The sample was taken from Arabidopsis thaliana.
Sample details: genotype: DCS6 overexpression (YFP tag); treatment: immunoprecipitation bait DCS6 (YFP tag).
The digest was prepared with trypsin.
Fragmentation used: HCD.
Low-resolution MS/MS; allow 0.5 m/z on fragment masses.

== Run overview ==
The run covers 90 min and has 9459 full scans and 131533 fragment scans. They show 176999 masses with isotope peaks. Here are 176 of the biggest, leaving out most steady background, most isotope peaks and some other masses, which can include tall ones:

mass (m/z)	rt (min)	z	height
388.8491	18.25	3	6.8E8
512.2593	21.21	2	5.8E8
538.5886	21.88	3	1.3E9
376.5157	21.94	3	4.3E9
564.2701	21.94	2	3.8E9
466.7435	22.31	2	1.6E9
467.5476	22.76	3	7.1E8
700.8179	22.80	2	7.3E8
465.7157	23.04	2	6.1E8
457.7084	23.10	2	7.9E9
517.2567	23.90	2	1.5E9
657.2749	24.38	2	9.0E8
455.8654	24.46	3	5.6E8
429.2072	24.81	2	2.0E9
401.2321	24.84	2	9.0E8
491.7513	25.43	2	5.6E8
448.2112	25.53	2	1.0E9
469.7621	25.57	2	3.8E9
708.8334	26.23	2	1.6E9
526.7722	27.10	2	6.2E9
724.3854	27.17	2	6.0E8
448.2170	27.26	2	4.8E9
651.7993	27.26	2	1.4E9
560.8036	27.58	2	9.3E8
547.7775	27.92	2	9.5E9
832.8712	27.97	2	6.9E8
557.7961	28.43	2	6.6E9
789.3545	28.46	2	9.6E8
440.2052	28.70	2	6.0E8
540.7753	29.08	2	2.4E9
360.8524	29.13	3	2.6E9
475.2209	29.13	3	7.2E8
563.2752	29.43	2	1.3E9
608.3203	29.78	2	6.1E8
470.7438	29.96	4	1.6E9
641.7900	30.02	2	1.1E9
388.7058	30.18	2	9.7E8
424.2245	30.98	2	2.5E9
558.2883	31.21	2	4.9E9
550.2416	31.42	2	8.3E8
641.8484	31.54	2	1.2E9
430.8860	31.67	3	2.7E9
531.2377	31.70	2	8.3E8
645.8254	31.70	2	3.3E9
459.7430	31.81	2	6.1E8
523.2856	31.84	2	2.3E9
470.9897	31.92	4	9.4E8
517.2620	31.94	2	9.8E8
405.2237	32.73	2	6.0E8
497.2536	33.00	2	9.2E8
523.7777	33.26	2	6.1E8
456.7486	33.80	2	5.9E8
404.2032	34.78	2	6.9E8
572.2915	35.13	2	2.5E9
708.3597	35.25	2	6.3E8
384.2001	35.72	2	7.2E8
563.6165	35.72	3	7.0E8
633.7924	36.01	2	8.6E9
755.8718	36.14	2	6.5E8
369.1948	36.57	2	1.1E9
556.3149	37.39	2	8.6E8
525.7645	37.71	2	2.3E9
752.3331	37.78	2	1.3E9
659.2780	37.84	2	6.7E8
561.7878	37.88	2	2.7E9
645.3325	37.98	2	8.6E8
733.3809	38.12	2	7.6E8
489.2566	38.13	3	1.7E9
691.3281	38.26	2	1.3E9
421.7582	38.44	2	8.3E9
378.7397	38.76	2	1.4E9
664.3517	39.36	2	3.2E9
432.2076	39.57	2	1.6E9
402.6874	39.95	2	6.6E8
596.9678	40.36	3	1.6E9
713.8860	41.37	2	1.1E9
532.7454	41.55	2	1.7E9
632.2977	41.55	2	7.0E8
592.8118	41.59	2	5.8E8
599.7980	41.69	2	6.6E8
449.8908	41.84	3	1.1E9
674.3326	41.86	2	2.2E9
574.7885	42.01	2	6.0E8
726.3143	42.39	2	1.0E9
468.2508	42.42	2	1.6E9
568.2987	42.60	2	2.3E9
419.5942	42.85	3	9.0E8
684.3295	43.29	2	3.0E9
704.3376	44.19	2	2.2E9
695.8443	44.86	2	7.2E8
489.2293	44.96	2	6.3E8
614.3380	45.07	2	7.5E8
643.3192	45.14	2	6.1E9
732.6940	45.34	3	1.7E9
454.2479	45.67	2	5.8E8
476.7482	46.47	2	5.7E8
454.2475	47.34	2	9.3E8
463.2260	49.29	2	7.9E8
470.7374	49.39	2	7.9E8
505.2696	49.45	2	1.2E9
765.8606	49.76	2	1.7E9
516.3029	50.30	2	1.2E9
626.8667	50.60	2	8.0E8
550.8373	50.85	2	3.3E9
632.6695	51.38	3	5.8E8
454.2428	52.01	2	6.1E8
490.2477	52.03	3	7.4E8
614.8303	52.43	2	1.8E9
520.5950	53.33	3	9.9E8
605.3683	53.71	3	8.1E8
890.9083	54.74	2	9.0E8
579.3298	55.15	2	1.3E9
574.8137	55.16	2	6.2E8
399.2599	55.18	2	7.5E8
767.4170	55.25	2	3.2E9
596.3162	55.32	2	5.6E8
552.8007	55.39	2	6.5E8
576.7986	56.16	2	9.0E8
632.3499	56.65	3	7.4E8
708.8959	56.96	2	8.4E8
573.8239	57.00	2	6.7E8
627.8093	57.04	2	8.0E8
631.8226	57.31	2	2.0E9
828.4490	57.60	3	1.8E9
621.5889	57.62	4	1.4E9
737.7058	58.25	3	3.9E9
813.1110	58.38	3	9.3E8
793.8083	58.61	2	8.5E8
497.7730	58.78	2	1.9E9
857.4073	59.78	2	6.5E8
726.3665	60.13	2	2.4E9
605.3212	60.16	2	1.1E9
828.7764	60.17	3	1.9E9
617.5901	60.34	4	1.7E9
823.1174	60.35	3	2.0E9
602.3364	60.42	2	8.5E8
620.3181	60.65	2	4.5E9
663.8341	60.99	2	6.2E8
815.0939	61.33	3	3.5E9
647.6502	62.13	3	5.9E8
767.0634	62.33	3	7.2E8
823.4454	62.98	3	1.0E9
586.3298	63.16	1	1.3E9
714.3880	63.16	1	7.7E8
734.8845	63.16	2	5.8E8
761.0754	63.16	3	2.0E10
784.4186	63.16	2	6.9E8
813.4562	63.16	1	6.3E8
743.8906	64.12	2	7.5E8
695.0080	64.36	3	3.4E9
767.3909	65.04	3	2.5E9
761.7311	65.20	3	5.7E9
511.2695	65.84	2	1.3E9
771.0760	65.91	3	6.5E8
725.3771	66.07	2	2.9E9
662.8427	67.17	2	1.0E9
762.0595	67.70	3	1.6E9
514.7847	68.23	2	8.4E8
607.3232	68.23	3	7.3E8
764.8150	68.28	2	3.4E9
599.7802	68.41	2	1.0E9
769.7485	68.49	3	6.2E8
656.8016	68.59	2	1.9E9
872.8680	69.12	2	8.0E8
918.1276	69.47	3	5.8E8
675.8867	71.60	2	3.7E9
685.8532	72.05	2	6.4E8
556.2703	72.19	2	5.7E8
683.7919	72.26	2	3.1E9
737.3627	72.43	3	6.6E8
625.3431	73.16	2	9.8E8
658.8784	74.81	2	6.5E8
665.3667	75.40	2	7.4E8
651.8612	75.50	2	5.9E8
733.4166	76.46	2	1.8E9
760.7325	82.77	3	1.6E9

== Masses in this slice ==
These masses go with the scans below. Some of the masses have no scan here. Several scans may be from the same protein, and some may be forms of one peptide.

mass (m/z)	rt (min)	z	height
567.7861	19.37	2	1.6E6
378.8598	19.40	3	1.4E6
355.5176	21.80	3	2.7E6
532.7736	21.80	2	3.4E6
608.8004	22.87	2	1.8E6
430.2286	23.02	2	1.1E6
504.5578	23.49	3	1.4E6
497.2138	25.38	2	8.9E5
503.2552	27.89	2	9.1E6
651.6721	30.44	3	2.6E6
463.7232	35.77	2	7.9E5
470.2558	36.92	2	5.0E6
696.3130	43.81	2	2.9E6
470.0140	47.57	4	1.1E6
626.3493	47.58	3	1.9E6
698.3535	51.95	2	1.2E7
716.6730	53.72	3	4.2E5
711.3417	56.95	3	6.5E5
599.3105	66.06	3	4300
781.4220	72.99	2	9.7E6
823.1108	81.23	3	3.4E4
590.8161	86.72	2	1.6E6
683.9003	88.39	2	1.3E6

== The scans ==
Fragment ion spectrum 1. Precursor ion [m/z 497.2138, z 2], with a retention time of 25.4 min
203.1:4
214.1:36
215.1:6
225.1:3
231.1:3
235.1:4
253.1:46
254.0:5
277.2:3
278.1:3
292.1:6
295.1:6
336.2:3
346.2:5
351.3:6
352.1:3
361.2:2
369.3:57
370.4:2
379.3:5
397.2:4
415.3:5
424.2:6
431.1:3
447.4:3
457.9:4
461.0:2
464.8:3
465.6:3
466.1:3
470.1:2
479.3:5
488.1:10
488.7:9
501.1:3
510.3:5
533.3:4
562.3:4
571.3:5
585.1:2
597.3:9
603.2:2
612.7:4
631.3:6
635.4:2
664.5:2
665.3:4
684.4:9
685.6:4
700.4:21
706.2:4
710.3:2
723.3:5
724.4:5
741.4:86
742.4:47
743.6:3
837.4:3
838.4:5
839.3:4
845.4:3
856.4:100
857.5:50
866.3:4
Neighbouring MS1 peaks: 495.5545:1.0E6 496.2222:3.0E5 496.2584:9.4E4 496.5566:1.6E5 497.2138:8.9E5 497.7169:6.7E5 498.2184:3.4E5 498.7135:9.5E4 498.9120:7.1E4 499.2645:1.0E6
Peak annotations: 510.3 -> y4, 597.3 -> y5, 684.4 -> y6, 741.4 -> y7, 856.4 -> y8, 253.1 -> b2, 397.2 -> b4, 631.3 -> b6, 346.2 -> y3-NH3, 838.4 -> y8-H2O, 235.1 -> b2-H2O, 292.1 -> b3-H2O, 379.3 -> b4-H2O, 225.1 -> a2, 488.1 -> p-H2O 2+, 685.6 -> y6 isotope, 742.4 -> y7 isotope, 857.5 -> y8 isotope
Ranking: {"HDGSSFMGR": "high, 99%"}

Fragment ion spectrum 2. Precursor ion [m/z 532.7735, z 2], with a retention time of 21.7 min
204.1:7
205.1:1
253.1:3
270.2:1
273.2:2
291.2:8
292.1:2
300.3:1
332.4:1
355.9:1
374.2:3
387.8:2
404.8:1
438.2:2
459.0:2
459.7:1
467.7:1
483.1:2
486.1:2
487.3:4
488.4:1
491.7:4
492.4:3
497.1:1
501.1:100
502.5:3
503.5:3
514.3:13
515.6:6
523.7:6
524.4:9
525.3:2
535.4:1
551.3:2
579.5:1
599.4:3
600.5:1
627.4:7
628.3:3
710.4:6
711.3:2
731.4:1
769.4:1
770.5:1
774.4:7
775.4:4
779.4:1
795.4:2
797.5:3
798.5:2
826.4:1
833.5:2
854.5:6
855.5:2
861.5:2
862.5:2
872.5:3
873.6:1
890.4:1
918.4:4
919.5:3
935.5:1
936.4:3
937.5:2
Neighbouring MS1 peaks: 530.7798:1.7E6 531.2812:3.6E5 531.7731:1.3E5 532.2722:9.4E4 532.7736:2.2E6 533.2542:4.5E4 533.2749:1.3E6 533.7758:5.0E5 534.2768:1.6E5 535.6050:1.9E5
Peak annotations: 204.1 -> y2, 291.2 -> y3, 551.3 -> y5, 795.4 -> y7, 514.3 -> b4, 627.4 -> b5, 774.4 -> b6, 861.5 -> b7, 918.4 -> b8, 253.1 -> b2-NH3, 599.4 -> a5, 628.3 -> b5 isotope, 775.4 -> b6 isotope
Ranking: {"LREDIM(ox)SGK": "high, 99%"}

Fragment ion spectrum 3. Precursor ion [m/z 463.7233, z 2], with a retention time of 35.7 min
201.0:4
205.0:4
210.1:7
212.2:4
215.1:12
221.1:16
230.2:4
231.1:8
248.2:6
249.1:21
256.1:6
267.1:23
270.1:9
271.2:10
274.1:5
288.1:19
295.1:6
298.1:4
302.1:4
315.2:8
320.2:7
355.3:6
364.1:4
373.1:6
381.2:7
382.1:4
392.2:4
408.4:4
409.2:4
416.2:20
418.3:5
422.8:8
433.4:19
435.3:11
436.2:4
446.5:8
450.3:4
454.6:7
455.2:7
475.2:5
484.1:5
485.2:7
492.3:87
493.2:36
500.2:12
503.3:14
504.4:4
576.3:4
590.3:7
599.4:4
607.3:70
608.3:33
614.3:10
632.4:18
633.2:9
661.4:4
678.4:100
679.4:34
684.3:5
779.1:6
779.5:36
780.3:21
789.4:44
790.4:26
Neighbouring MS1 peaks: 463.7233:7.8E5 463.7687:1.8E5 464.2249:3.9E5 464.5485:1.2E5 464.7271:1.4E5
Peak annotations: 288.1 -> y2, 435.3 -> y3, 492.3 -> y4, 607.3 -> y5, 678.4 -> y6, 779.5 -> y7, 249.1 -> b2, 320.2 -> b3, 270.1 -> y2-H2O, 271.2 -> y2-NH3, 590.3 -> y5-NH3, 661.4 -> y6-NH3, 231.1 -> b2-H2O, 302.1 -> b3-H2O, 221.1 -> a2, 436.2 -> y3 isotope, 493.2 -> y4 isotope, 608.3 -> y5 isotope, 679.4 -> y6 isotope, 780.3 -> y7 isotope
Ranking: {"M(ox)TADGFIR": "high, 99%"}

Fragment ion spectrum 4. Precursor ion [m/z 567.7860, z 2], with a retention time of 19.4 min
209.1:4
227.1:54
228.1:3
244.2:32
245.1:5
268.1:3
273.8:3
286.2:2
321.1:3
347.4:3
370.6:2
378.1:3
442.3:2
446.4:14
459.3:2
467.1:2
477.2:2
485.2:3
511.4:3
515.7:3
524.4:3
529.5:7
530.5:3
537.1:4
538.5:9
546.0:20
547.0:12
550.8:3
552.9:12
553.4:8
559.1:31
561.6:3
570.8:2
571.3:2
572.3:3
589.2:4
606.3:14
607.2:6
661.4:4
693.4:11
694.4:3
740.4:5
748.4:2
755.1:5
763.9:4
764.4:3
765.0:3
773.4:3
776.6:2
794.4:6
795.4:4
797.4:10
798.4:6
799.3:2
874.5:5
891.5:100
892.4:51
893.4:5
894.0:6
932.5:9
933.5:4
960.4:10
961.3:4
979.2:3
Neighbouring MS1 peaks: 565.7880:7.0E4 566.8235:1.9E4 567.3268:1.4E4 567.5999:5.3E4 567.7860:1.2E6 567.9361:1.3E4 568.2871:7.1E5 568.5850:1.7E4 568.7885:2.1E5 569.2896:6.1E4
Peak annotations: 606.3 -> y6, 693.4 -> y7, 794.4 -> y8, 891.5 -> y9, 446.4 -> y9 2+, 244.2 -> b2, 442.3 -> b4, 740.4 -> b8, 797.4 -> b9, 960.4 -> b10, 321.1 -> y2-NH3, 874.5 -> y9-NH3, 227.1 -> b2-NH3, 932.5 -> a10, 559.1 -> p-H2O 2+, 607.2 -> y6 isotope, 694.4 -> y7 isotope, 795.4 -> y8 isotope, 798.4 -> b9 isotope, 892.4 -> y9 isotope, 961.3 -> b10 isotope
Ranking: {"SRPTSPGGGYR": "high, 99%"}

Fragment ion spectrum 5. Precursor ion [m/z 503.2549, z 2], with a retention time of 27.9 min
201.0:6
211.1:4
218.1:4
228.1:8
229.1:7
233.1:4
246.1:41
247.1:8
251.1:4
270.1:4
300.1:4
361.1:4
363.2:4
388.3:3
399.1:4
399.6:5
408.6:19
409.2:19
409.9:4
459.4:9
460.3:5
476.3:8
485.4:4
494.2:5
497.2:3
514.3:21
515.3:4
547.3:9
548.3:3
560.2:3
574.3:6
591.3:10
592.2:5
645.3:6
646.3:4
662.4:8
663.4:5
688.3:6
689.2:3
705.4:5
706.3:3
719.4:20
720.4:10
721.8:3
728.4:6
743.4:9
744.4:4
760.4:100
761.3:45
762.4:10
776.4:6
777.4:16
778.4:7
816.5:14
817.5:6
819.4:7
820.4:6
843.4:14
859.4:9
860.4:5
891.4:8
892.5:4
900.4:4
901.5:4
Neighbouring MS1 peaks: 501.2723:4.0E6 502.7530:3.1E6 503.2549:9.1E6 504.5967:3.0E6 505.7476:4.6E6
Peak annotations: 246.1 -> y2, 574.3 -> y5, 645.3 -> y6, 760.4 -> y7, 891.4 -> y8, 361.1 -> b3, 560.2 -> b5, 859.4 -> b8, 228.1 -> b2-H2O, 218.1 -> a2, 743.4 -> y7-NH3 or b7-NH3, 761.3 -> y7 isotope, 860.4 -> b8 isotope, 892.5 -> y8 isotope
Ranking: {"NMDAQSLVK": "fairly high, 90%", "RLEDMDVK": "very low, 5%"}
More than one sequence is compatible with the scan.

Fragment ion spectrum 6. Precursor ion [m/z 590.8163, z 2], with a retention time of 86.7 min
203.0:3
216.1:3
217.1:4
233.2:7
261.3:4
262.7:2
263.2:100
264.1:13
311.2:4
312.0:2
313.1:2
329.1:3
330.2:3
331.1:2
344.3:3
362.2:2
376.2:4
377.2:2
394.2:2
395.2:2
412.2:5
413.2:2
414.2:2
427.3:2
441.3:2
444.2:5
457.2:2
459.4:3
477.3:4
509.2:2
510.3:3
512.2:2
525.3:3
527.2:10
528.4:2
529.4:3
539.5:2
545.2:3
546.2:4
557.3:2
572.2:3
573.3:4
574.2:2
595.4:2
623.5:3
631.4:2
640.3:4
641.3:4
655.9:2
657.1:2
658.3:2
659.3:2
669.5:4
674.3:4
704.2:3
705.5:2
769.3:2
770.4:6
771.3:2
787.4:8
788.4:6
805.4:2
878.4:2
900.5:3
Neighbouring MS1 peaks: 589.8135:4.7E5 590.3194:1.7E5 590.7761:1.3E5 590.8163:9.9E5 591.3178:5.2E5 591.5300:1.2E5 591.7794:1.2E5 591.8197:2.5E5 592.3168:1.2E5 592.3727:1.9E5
Peak annotations: 263.2 -> y2, 261.3 -> b2, 573.3 -> b5-H2O, 900.5 -> b8-H2O, 233.2 -> a2
Ranking: {"FLDTNLTIPF": "fairly high, 85%", "FLTDNLTIPF": "very low, 15%"}
These differ by one swap of neighbours.

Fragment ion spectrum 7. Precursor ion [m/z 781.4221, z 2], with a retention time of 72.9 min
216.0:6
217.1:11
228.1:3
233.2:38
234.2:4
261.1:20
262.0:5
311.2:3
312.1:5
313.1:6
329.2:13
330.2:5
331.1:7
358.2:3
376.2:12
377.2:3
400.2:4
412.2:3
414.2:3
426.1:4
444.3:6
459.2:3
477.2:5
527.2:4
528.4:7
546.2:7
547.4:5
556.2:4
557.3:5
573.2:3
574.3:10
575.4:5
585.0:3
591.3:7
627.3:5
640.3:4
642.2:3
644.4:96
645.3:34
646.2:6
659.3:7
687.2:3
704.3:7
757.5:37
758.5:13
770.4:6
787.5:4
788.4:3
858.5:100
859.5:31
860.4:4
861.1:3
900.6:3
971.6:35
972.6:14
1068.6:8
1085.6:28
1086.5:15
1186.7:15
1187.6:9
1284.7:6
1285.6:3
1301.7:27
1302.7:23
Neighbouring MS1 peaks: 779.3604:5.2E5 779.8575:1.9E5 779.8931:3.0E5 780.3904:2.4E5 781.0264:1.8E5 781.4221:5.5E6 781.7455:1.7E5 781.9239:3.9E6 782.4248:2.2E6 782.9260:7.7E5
Peak annotations: 329.2 -> y3, 400.2 -> y4, 644.4 -> y6, 757.5 -> y7, 858.5 -> y8, 971.6 -> y9, 1085.6 -> y10, 1186.7 -> y11, 1301.7 -> y12, 261.1 -> b2, 376.2 -> b3, 477.2 -> b4, 591.3 -> b5, 704.3 -> b6, 311.2 -> y3-H2O, 312.1 -> y3-NH3, 627.3 -> y6-NH3, 1068.6 -> y10-NH3, 1284.7 -> y12-NH3, 358.2 -> b3-H2O, 459.2 -> b4-H2O, 573.2 -> b5-H2O, 574.3 -> b5-NH3, 787.5 -> b7-H2O, 233.2 -> a2, 377.2 -> b3 isotope, 575.4 -> b5-NH3 isotope, 645.3 -> y6 isotope, 758.5 -> y7 isotope, 859.5 -> y8 isotope, 972.6 -> y9 isotope, 1086.5 -> y10 isotope, 1187.6 -> y11 isotope, 1285.6 -> y12-NH3 isotope, 1302.7 -> y12 isotope
Ranking: {"FLDTNLTIPFAGPR": "high, 99%"}

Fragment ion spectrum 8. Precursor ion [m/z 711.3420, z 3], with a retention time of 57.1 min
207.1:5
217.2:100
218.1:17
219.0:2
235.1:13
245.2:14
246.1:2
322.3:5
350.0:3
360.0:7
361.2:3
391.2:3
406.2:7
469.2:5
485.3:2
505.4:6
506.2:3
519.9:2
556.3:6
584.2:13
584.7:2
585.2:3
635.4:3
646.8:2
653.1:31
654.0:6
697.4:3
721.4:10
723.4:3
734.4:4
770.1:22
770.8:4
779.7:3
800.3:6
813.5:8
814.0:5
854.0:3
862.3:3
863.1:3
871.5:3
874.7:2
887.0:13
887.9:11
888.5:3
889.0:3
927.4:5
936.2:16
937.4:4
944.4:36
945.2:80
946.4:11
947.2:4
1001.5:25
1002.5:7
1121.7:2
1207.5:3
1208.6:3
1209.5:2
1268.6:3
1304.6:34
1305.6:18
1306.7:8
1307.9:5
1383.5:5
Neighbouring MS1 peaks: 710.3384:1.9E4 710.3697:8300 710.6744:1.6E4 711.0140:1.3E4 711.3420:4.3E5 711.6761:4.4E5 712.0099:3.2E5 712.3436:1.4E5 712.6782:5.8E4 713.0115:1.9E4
Peak annotations: 218.1 -> y2, 406.2 -> y4, 734.4 -> y7, 862.3 -> y8, 1207.5 -> y11, 1304.6 -> y12, 653.1 -> y12 2+, 721.4 -> y13 2+, 770.1 -> y14 2+, 813.5 -> y15 2+, 887.0 -> y16 2+, 944.4 -> y17 2+, 1001.5 -> y18 2+, 245.2 -> b2, 360.0 -> b3, 936.2 -> y17-NH3 2+, 217.2 -> a2, 800.3 -> a7, 1208.6 -> y11 isotope, 1305.6 -> y12 isotope
Ranking: {"MIDFSPHPPTFQNDVSTAK": "high, 99%"}

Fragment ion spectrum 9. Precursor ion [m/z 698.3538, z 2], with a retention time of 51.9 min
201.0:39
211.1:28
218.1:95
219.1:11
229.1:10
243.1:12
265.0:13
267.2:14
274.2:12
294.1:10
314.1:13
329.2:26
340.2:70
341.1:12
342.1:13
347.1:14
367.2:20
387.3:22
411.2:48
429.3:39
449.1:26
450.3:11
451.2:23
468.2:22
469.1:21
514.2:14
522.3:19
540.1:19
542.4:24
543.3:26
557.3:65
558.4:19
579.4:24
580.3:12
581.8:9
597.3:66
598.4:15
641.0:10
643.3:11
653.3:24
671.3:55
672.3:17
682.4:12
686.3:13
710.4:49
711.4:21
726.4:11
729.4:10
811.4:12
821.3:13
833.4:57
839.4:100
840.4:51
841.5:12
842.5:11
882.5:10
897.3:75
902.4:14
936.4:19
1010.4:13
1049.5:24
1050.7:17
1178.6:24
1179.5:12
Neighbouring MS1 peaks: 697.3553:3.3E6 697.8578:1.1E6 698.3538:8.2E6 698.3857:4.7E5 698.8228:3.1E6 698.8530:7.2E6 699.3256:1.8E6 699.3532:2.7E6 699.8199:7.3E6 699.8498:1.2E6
Peak annotations: 218.1 -> y2, 347.1 -> y3, 557.3 -> y5, 686.3 -> y6, 367.2 -> b4, 468.2 -> b5, 597.3 -> b6, 710.4 -> b7, 839.4 -> b8, 936.4 -> b9, 1049.5 -> b10, 1178.6 -> b11, 579.4 -> b6-H2O, 821.3 -> b8-H2O, 682.4 -> a7, 811.4 -> a8, 558.4 -> y5 isotope, 580.3 -> b6-H2O isotope, 598.4 -> b6 isotope, 711.4 -> b7 isotope, 840.4 -> b8 isotope, 1050.7 -> b10 isotope, 1179.5 -> b11 isotope
Ranking: {"PAPTTEIEPIEAQ": "high, 99%"}

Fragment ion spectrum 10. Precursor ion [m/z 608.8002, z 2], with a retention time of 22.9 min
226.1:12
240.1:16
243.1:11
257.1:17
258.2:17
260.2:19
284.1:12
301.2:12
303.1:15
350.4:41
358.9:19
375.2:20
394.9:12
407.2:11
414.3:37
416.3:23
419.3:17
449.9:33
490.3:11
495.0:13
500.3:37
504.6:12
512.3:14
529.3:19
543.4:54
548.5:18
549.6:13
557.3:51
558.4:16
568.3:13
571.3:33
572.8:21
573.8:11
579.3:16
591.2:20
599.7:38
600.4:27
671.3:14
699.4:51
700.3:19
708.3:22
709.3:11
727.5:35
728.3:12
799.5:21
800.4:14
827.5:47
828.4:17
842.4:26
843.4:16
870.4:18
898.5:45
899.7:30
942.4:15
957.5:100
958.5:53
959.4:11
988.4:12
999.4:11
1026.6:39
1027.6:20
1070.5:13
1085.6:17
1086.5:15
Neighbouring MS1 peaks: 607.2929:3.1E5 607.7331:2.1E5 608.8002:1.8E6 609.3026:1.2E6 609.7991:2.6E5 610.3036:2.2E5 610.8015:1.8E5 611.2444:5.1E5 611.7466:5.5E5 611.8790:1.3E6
Peak annotations: 500.3 -> y4, 557.3 -> y5, 727.5 -> y7, 842.4 -> y8, 957.5 -> y9, 1085.6 -> y10, 543.4 -> y10 2+, 260.2 -> b2, 375.2 -> b3, 490.3 -> b4, 942.4 -> b9, 1070.5 -> b10, 257.1 -> y2-H2O, 243.1 -> b2-NH3, 529.3 -> b5-H2O, 699.4 -> b7-H2O, 599.7 -> p-H2O 2+, 558.4 -> y5 isotope, 728.3 -> y7 isotope, 843.4 -> y8 isotope, 958.5 -> y9 isotope
Ranking: {"MKDDGLGPQQK": "fairly high, 95%"}

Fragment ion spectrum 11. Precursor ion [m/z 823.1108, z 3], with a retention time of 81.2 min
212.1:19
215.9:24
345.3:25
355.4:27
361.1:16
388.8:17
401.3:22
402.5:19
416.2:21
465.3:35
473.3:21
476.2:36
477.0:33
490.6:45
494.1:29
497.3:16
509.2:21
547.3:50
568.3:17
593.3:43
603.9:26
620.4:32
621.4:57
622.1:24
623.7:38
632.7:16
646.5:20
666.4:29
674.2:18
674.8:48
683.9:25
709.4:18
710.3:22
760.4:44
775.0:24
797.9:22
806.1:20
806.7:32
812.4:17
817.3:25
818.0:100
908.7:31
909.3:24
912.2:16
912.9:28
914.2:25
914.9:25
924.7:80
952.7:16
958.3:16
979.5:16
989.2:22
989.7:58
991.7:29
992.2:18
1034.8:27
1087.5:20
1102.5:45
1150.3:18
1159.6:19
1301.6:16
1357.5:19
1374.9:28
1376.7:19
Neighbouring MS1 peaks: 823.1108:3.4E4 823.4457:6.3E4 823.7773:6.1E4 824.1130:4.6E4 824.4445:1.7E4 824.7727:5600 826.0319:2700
Peak annotations: nothing assigned
Ranking: no peptide assigned

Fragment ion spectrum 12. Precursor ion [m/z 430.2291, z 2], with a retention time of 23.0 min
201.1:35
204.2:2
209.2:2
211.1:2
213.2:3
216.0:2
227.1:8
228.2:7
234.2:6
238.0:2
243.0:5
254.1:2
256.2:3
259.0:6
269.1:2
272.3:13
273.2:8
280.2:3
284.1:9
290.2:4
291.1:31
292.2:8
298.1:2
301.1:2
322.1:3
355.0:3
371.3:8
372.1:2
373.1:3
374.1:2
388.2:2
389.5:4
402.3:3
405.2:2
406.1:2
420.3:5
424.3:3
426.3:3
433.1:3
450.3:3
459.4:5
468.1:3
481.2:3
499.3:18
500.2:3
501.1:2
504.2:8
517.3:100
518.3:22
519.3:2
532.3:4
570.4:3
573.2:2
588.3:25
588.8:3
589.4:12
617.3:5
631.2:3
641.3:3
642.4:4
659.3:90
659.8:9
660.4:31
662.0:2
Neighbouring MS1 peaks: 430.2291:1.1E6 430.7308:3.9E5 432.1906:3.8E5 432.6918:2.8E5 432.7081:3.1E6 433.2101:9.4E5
Peak annotations: 234.2 -> y2, 291.1 -> y3, 420.3 -> y4, 517.3 -> y5, 588.3 -> y6, 659.3 -> y7, 201.1 -> b2, 272.3 -> b3, 499.3 -> y5-H2O, 570.4 -> y6-H2O, 641.3 -> y7-H2O, 254.1 -> b3-H2O, 518.3 -> y5 isotope
Ranking: {"SLAAPEGSK": "high, 99%"}

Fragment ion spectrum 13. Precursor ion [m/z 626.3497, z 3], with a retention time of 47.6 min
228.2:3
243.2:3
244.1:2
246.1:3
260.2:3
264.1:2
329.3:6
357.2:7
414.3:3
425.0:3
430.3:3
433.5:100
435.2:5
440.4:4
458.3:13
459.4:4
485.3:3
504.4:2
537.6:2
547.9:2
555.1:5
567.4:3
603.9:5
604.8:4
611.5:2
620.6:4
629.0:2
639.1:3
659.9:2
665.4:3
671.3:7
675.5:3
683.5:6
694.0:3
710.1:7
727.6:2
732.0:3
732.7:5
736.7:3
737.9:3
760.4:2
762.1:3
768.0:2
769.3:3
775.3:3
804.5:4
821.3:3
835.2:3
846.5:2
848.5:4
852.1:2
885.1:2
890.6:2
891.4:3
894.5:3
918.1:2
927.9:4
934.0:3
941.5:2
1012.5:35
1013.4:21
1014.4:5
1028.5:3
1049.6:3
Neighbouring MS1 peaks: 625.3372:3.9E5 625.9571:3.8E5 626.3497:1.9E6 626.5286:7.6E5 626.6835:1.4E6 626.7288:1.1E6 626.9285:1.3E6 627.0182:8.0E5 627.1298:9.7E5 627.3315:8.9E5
Peak annotations: 329.3 -> y3, 485.3 -> y4, 433.5 -> y8 2+, 603.9 -> y11 2+, 671.3 -> b6, 1012.5 -> b9, 1013.4 -> b9 isotope
Ranking: {"STNRPDILDPALVRPGR": "fairly high, 90%"}

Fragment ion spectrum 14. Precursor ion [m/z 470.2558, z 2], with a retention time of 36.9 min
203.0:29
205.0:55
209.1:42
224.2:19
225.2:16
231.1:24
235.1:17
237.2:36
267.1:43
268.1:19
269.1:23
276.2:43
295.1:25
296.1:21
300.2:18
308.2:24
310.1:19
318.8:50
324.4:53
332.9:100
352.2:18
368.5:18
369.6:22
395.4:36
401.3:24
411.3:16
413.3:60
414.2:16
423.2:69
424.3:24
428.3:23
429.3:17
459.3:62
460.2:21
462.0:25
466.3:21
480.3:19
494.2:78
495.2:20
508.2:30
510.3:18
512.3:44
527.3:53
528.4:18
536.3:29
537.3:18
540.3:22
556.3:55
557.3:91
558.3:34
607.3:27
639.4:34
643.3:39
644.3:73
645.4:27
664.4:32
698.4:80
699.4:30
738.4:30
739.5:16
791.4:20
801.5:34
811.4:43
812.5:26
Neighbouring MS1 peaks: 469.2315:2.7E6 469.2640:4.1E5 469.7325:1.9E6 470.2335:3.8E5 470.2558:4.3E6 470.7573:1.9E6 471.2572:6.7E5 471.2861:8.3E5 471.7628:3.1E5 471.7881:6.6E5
Peak annotations: 205.0 -> y1, 276.2 -> y2, 413.3 -> y3, 512.3 -> y4, 698.4 -> y6, 811.4 -> y7, 428.3 -> b4, 527.3 -> b5, 664.4 -> b6, 224.2 -> b2-H2O, 295.1 -> b3-H2O, 411.3 -> b4-NH3, 510.3 -> b5-NH3, 414.2 -> y3 isotope, 528.4 -> b5 isotope, 699.4 -> y6 isotope, 812.5 -> y7 isotope
Ranking: {"KIADVHAW": "high, 99%"}

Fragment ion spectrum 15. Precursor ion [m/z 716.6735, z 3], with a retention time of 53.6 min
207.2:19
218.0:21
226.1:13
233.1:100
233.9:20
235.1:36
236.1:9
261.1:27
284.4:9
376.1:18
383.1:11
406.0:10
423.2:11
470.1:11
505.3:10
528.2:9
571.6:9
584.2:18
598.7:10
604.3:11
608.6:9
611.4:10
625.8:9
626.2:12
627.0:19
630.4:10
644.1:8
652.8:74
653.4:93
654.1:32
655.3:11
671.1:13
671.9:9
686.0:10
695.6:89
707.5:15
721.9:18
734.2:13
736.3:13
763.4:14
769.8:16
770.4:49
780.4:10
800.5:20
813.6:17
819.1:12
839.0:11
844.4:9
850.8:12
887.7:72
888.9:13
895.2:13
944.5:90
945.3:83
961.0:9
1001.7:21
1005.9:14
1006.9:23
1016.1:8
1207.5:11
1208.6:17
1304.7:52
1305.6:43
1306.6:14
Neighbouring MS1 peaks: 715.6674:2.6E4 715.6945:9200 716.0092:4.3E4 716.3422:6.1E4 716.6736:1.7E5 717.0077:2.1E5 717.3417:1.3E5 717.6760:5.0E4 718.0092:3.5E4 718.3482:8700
Against scan 8, this peptide measures about 15.99 Da heavier. Recurring here: scan 8's y2, y4, y7, y11, y12, y12 2+, y14 2+ and y17 2+. Moved by the same mass: that scan's b2 to 261.1, b3 to 376.1.
Peak annotations: 218.0 -> y2, 406.0 -> y4, 734.2 -> y7, 1207.5 -> y11, 604.3 -> y11 2+, 1304.7 -> y12, 652.8 -> y12 2+, 769.8 -> y14 2+, 944.5 -> y17 2+, 261.1 -> b2, 376.1 -> b3, 844.4 -> b7, 1001.7 -> b18 2+, 233.1 -> a2, 505.3 -> y5 or y9 2+, 813.6 -> y15 2+ or b14-H2O 2+, 1305.6 -> y12 isotope
Ranking: {"M(ox)IDFSPHPPTFQNDVSTAK": "high, 99%"}

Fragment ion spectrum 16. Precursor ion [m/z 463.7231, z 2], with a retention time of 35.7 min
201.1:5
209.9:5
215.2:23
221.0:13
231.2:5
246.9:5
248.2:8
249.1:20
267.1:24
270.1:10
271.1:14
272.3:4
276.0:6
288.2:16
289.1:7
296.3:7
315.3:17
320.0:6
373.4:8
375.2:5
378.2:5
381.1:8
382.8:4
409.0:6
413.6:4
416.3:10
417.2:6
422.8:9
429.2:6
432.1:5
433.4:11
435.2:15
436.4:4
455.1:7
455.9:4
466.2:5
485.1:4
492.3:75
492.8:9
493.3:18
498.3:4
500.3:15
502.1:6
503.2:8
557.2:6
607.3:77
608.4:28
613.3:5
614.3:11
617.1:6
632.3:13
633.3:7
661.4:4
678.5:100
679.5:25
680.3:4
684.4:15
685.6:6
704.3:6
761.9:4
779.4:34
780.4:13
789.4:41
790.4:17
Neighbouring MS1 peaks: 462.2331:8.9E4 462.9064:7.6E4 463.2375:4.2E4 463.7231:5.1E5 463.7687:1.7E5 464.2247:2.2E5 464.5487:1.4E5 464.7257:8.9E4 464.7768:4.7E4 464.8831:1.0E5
Same precursor as scan 3 and at about the same time. The peaks in common include scan 3's b2, y2, y4, y5, y6 and y7.
Peak annotations: 288.2 -> y2, 492.3 -> y4, 607.3 -> y5, 678.5 -> y6, 779.4 -> y7, 249.1 -> b2, 271.1 -> y2-NH3, 661.4 -> y6-NH3, 231.2 -> b2-H2O, 221.0 -> a2, 435.2 -> b4 or y3, 608.4 -> y5 isotope, 679.5 -> y6 isotope, 780.4 -> y7 isotope
Ranking: {"M(ox)TADGFIR": "high, 99%"}

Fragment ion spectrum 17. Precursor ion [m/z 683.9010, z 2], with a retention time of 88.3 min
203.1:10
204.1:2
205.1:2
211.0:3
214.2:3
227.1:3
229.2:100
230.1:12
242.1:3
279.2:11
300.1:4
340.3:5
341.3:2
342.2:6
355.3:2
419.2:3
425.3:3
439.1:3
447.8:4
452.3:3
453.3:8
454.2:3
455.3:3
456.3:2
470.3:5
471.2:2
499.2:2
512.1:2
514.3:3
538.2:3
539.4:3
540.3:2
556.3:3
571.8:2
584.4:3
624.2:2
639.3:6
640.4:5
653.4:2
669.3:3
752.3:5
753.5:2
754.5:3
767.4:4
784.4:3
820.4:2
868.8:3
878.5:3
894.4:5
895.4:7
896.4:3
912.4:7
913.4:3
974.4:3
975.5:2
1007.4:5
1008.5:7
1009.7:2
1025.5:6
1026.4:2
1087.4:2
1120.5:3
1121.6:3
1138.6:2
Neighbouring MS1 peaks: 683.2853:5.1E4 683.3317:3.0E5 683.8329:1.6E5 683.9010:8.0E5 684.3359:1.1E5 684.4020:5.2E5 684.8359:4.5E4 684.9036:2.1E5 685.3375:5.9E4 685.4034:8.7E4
Peak annotations: 229.2 -> y2, 342.2 -> y3, 455.3 -> y4, 784.4 -> y8, 242.1 -> b2, 355.3 -> b3, 470.3 -> b4, 754.5 -> b7, 912.4 -> b9, 1025.5 -> b10, 1138.6 -> b11, 767.4 -> y8-NH3, 452.3 -> b4-H2O, 453.3 -> b4-NH3, 894.4 -> b9-H2O, 895.4 -> b9-NH3, 1008.5 -> b10-NH3, 214.2 -> a2, 896.4 -> b9-NH3 isotope, 913.4 -> b9 isotope, 1026.4 -> b10 isotope
Ranking: {"QIIDLGNTGLLPL": "high, 99%"}

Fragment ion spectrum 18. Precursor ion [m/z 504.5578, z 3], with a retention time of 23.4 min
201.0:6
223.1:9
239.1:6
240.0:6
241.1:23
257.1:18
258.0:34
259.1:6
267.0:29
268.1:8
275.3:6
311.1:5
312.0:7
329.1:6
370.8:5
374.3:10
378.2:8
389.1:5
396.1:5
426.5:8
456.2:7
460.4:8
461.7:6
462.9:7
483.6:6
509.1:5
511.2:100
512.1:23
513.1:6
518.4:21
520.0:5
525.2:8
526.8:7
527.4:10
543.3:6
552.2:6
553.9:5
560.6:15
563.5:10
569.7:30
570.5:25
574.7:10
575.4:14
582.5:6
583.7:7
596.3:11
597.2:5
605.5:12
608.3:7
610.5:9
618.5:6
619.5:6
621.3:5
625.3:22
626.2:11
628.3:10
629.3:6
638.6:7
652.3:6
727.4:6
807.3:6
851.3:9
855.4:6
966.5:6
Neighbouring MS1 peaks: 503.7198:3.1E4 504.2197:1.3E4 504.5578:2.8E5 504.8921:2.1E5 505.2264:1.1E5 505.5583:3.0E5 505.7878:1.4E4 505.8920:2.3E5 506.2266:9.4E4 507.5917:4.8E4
Peak annotations: 267.0 -> b2, 396.1 -> b3, 511.2 -> b4, 608.3 -> b5, 851.3 -> b7, 966.5 -> b8, 527.4 -> b9 2+, 583.7 -> b10 2+, 257.1 -> y2-H2O, 258.0 -> y2-NH3, 378.2 -> b3-H2O, 518.4 -> b9-H2O 2+, 574.7 -> b10-H2O 2+, 610.5 -> b11-H2O 2+, 239.1 -> a2, 512.1 -> b4 isotope
Ranking: {"HEEDPKDDSIAQQ": "high, 99%"}

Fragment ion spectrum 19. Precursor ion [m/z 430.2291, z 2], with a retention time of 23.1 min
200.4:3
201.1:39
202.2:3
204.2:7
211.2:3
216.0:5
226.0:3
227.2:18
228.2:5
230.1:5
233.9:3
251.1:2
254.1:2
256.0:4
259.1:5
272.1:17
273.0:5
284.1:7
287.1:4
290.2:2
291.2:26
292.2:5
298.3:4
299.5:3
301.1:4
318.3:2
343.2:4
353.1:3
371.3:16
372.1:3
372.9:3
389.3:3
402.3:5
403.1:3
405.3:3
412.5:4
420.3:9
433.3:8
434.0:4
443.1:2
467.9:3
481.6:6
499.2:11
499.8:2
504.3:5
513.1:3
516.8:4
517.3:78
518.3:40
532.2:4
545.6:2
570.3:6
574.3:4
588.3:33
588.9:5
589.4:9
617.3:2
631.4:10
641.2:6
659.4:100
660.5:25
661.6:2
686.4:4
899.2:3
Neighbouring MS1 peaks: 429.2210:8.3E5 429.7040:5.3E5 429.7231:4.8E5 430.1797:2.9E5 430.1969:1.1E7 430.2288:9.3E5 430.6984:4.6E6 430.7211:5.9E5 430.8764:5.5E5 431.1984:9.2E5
Same precursor as scan 12 and at about the same time. Shared peaks include that scan's b2, b3, y3, y4, y5, y6 and y7.
Peak annotations: 291.2 -> y3, 420.3 -> y4, 517.3 -> y5, 588.3 -> y6, 659.4 -> y7, 201.1 -> b2, 272.1 -> b3, 343.2 -> b4, 499.2 -> y5-H2O, 570.3 -> y6-H2O, 254.1 -> b3-H2O, 660.5 -> y7 isotope
Ranking: {"SLAAPEGSK": "high, 99%"}

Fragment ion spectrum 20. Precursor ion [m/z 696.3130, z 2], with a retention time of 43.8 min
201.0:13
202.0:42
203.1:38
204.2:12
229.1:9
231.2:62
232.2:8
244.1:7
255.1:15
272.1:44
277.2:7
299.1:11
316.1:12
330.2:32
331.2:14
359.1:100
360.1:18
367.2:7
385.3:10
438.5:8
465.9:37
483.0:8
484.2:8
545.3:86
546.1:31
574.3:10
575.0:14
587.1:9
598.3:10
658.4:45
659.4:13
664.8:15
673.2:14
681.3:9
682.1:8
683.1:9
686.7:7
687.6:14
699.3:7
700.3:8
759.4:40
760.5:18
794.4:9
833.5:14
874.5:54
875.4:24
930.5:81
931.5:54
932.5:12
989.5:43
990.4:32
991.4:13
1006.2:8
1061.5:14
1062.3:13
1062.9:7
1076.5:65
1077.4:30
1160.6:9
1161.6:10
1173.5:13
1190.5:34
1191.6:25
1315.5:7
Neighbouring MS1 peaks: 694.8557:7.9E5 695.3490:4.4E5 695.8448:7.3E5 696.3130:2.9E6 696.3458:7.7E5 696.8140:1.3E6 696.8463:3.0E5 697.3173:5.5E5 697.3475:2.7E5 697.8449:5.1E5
Peak annotations: 272.1 -> y2, 359.1 -> y3, 545.3 -> y4, 658.4 -> y5, 759.4 -> y6, 874.5 -> y7, 989.5 -> y8, 1076.5 -> y9, 1190.5 -> y10, 202.0 -> b2, 316.1 -> b3, 255.1 -> y2-NH3, 1173.5 -> y10-NH3, 299.1 -> b3-NH3, 385.3 -> b4-H2O, 687.6 -> p-H2O 2+, 360.1 -> y3 isotope, 546.1 -> y4 isotope, 659.4 -> y5 isotope, 760.5 -> y6 isotope, 875.4 -> y7 isotope, 990.4 -> y8 isotope, 1077.4 -> y9 isotope, 1191.6 -> y10 isotope
Ranking: {"SNNSDDTLWSPR": "high, 99%"}

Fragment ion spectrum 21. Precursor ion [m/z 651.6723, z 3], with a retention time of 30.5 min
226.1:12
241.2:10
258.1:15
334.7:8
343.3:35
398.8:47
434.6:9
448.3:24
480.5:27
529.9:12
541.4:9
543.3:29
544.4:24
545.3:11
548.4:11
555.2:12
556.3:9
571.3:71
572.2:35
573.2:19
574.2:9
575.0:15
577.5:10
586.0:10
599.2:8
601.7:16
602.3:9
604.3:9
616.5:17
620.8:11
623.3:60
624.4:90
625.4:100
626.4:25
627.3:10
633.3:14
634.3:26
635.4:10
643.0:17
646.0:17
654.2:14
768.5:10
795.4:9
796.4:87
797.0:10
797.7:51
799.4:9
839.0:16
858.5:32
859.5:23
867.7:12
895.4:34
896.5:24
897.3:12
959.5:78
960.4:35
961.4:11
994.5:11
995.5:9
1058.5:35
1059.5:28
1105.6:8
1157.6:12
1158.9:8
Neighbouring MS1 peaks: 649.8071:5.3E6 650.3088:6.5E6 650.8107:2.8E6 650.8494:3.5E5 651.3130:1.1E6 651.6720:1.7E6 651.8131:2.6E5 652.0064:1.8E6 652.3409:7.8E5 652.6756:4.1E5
Peak annotations: 858.5 -> y8, 959.5 -> y9, 480.5 -> y9 2+, 1058.5 -> y10, 529.9 -> y10 2+, 1157.6 -> y11, 258.1 -> b2, 571.3 -> b5, 334.7 -> b6 2+, 796.4 -> b7, 398.8 -> b7 2+, 895.4 -> b8, 448.3 -> b8 2+, 994.5 -> b9, 548.4 -> b10 2+, 797.0 -> b15 2+, 646.0 -> p-H2O 3+, 572.2 -> b5 isotope, 859.5 -> y8 isotope, 896.5 -> b8 isotope, 960.4 -> y9 isotope, 1059.5 -> y10 isotope
Ranking: {"TRPTDPQVVTGSHDTTIK": "high, 99%"}

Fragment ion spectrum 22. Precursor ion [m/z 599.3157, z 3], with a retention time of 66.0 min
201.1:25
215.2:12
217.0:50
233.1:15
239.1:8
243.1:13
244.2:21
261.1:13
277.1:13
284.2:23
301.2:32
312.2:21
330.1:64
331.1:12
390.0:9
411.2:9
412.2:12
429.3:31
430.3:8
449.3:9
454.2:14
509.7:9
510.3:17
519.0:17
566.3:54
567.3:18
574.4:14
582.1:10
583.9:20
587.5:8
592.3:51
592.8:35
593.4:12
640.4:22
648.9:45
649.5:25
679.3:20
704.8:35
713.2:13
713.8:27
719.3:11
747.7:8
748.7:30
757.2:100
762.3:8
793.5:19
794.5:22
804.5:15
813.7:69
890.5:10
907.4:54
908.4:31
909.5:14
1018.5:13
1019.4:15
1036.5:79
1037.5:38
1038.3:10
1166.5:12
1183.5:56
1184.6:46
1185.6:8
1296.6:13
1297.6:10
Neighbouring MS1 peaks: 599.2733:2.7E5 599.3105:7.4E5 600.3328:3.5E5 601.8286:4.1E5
Peak annotations: 244.2 -> y2, 301.2 -> y3, 429.3 -> y4, 215.2 -> y4 2+, 566.3 -> y5, 679.3 -> y6, 793.5 -> y7, 907.4 -> y8, 454.2 -> y8 2+, 1036.5 -> y9, 519.0 -> y9 2+, 1183.5 -> y10, 592.3 -> y10 2+, 1296.6 -> y11, 648.9 -> y11 2+, 713.8 -> y12 2+, 757.2 -> y13 2+, 813.7 -> y14 2+, 748.7 -> b13 2+, 411.2 -> y4-H2O, 412.2 -> y4-NH3, 890.5 -> y8-NH3, 1018.5 -> y9-H2O, 509.7 -> y9-H2O 2+, 1166.5 -> y10-NH3, 804.5 -> y14-H2O 2+, 284.2 -> b3 or y3-NH3, 430.3 -> y4 isotope, 567.3 -> y5 isotope, 908.4 -> y8 isotope, 1037.5 -> y9 isotope, 1184.6 -> y10 isotope, 1297.6 -> y11 isotope
Ranking: {"GILSELFENNIHQGPK": "high, 99%"}

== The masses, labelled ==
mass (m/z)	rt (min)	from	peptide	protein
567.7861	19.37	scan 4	SRPTSPGGGYR	PAP8
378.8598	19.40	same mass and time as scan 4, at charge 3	SRPTSPGGGYR	PAP8
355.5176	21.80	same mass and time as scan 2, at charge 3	LREDIM(ox)SGK	CPFTSY
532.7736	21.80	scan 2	LREDIM(ox)SGK	CPFTSY
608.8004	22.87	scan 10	MKDDGLGPQQK	BIG3
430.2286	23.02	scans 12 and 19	SLAAPEGSK	PRL1
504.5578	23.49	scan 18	HEEDPKDDSIAQQ	BIG
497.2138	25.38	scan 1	HDGSSFMGR	BIG
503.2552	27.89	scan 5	NMDAQSLVK	BIG
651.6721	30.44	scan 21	TRPTDPQVVTGSHDTTIK	PRL1
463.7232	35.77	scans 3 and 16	M(ox)TADGFIR	BIG3
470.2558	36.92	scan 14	KIADVHAW	At3g61260
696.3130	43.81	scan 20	SNNSDDTLWSPR	Expressed protein (O80503)
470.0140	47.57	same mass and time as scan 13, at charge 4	STNRPDILDPALVRPGR	FTSHI2
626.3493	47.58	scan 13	STNRPDILDPALVRPGR	FTSHI2
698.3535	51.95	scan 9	PAPTTEIEPIEAQ	PRL1
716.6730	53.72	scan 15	M(ox)IDFSPHPPTFQNDVSTAK	BIG
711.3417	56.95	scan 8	MIDFSPHPPTFQNDVSTAK	BIG
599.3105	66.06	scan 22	GILSELFENNIHQGPK	BIG
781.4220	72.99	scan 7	FLDTNLTIPFAGPR	hypothetical protein (A0A7G2EEC1)
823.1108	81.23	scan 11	no label	-
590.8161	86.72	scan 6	FLDTNLTIPF	hypothetical protein (A0A7G2EEC1)
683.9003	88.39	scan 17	QIIDLGNTGLLPL	SBP2

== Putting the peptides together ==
- Scans 1, 5, 8, 15, 18 and 22: 5 peptides of Auxin transport protein BIG (BIG, Q9SRU2). These scans cover residues 186-194, 846-864, 2011-2019, 3693-3708 and 4488-4500 of its 5098 residues.
- Scans 3, 10 and 16: 2 peptides of Brefeldin A-inhibited guanine nucleotide-exchange protein 3 (BIG3, Q9LPC5). These scans cover residues 755-762 and 792-802 of its 1750 residues.
- Scans 6 and 7: 2 peptides of hypothetical protein (AT9943_LOCUS7852, A0A7G2EEC1). These scans cover residues 259-272 of its 2252 residues.
- Scans 9, 12, 19 and 21: 3 peptides of Protein pleiotropic regulatory locus 1 (PRL1, Q42384). These scans cover residues 2-14, 86-94 and 310-327 of its 486 residues.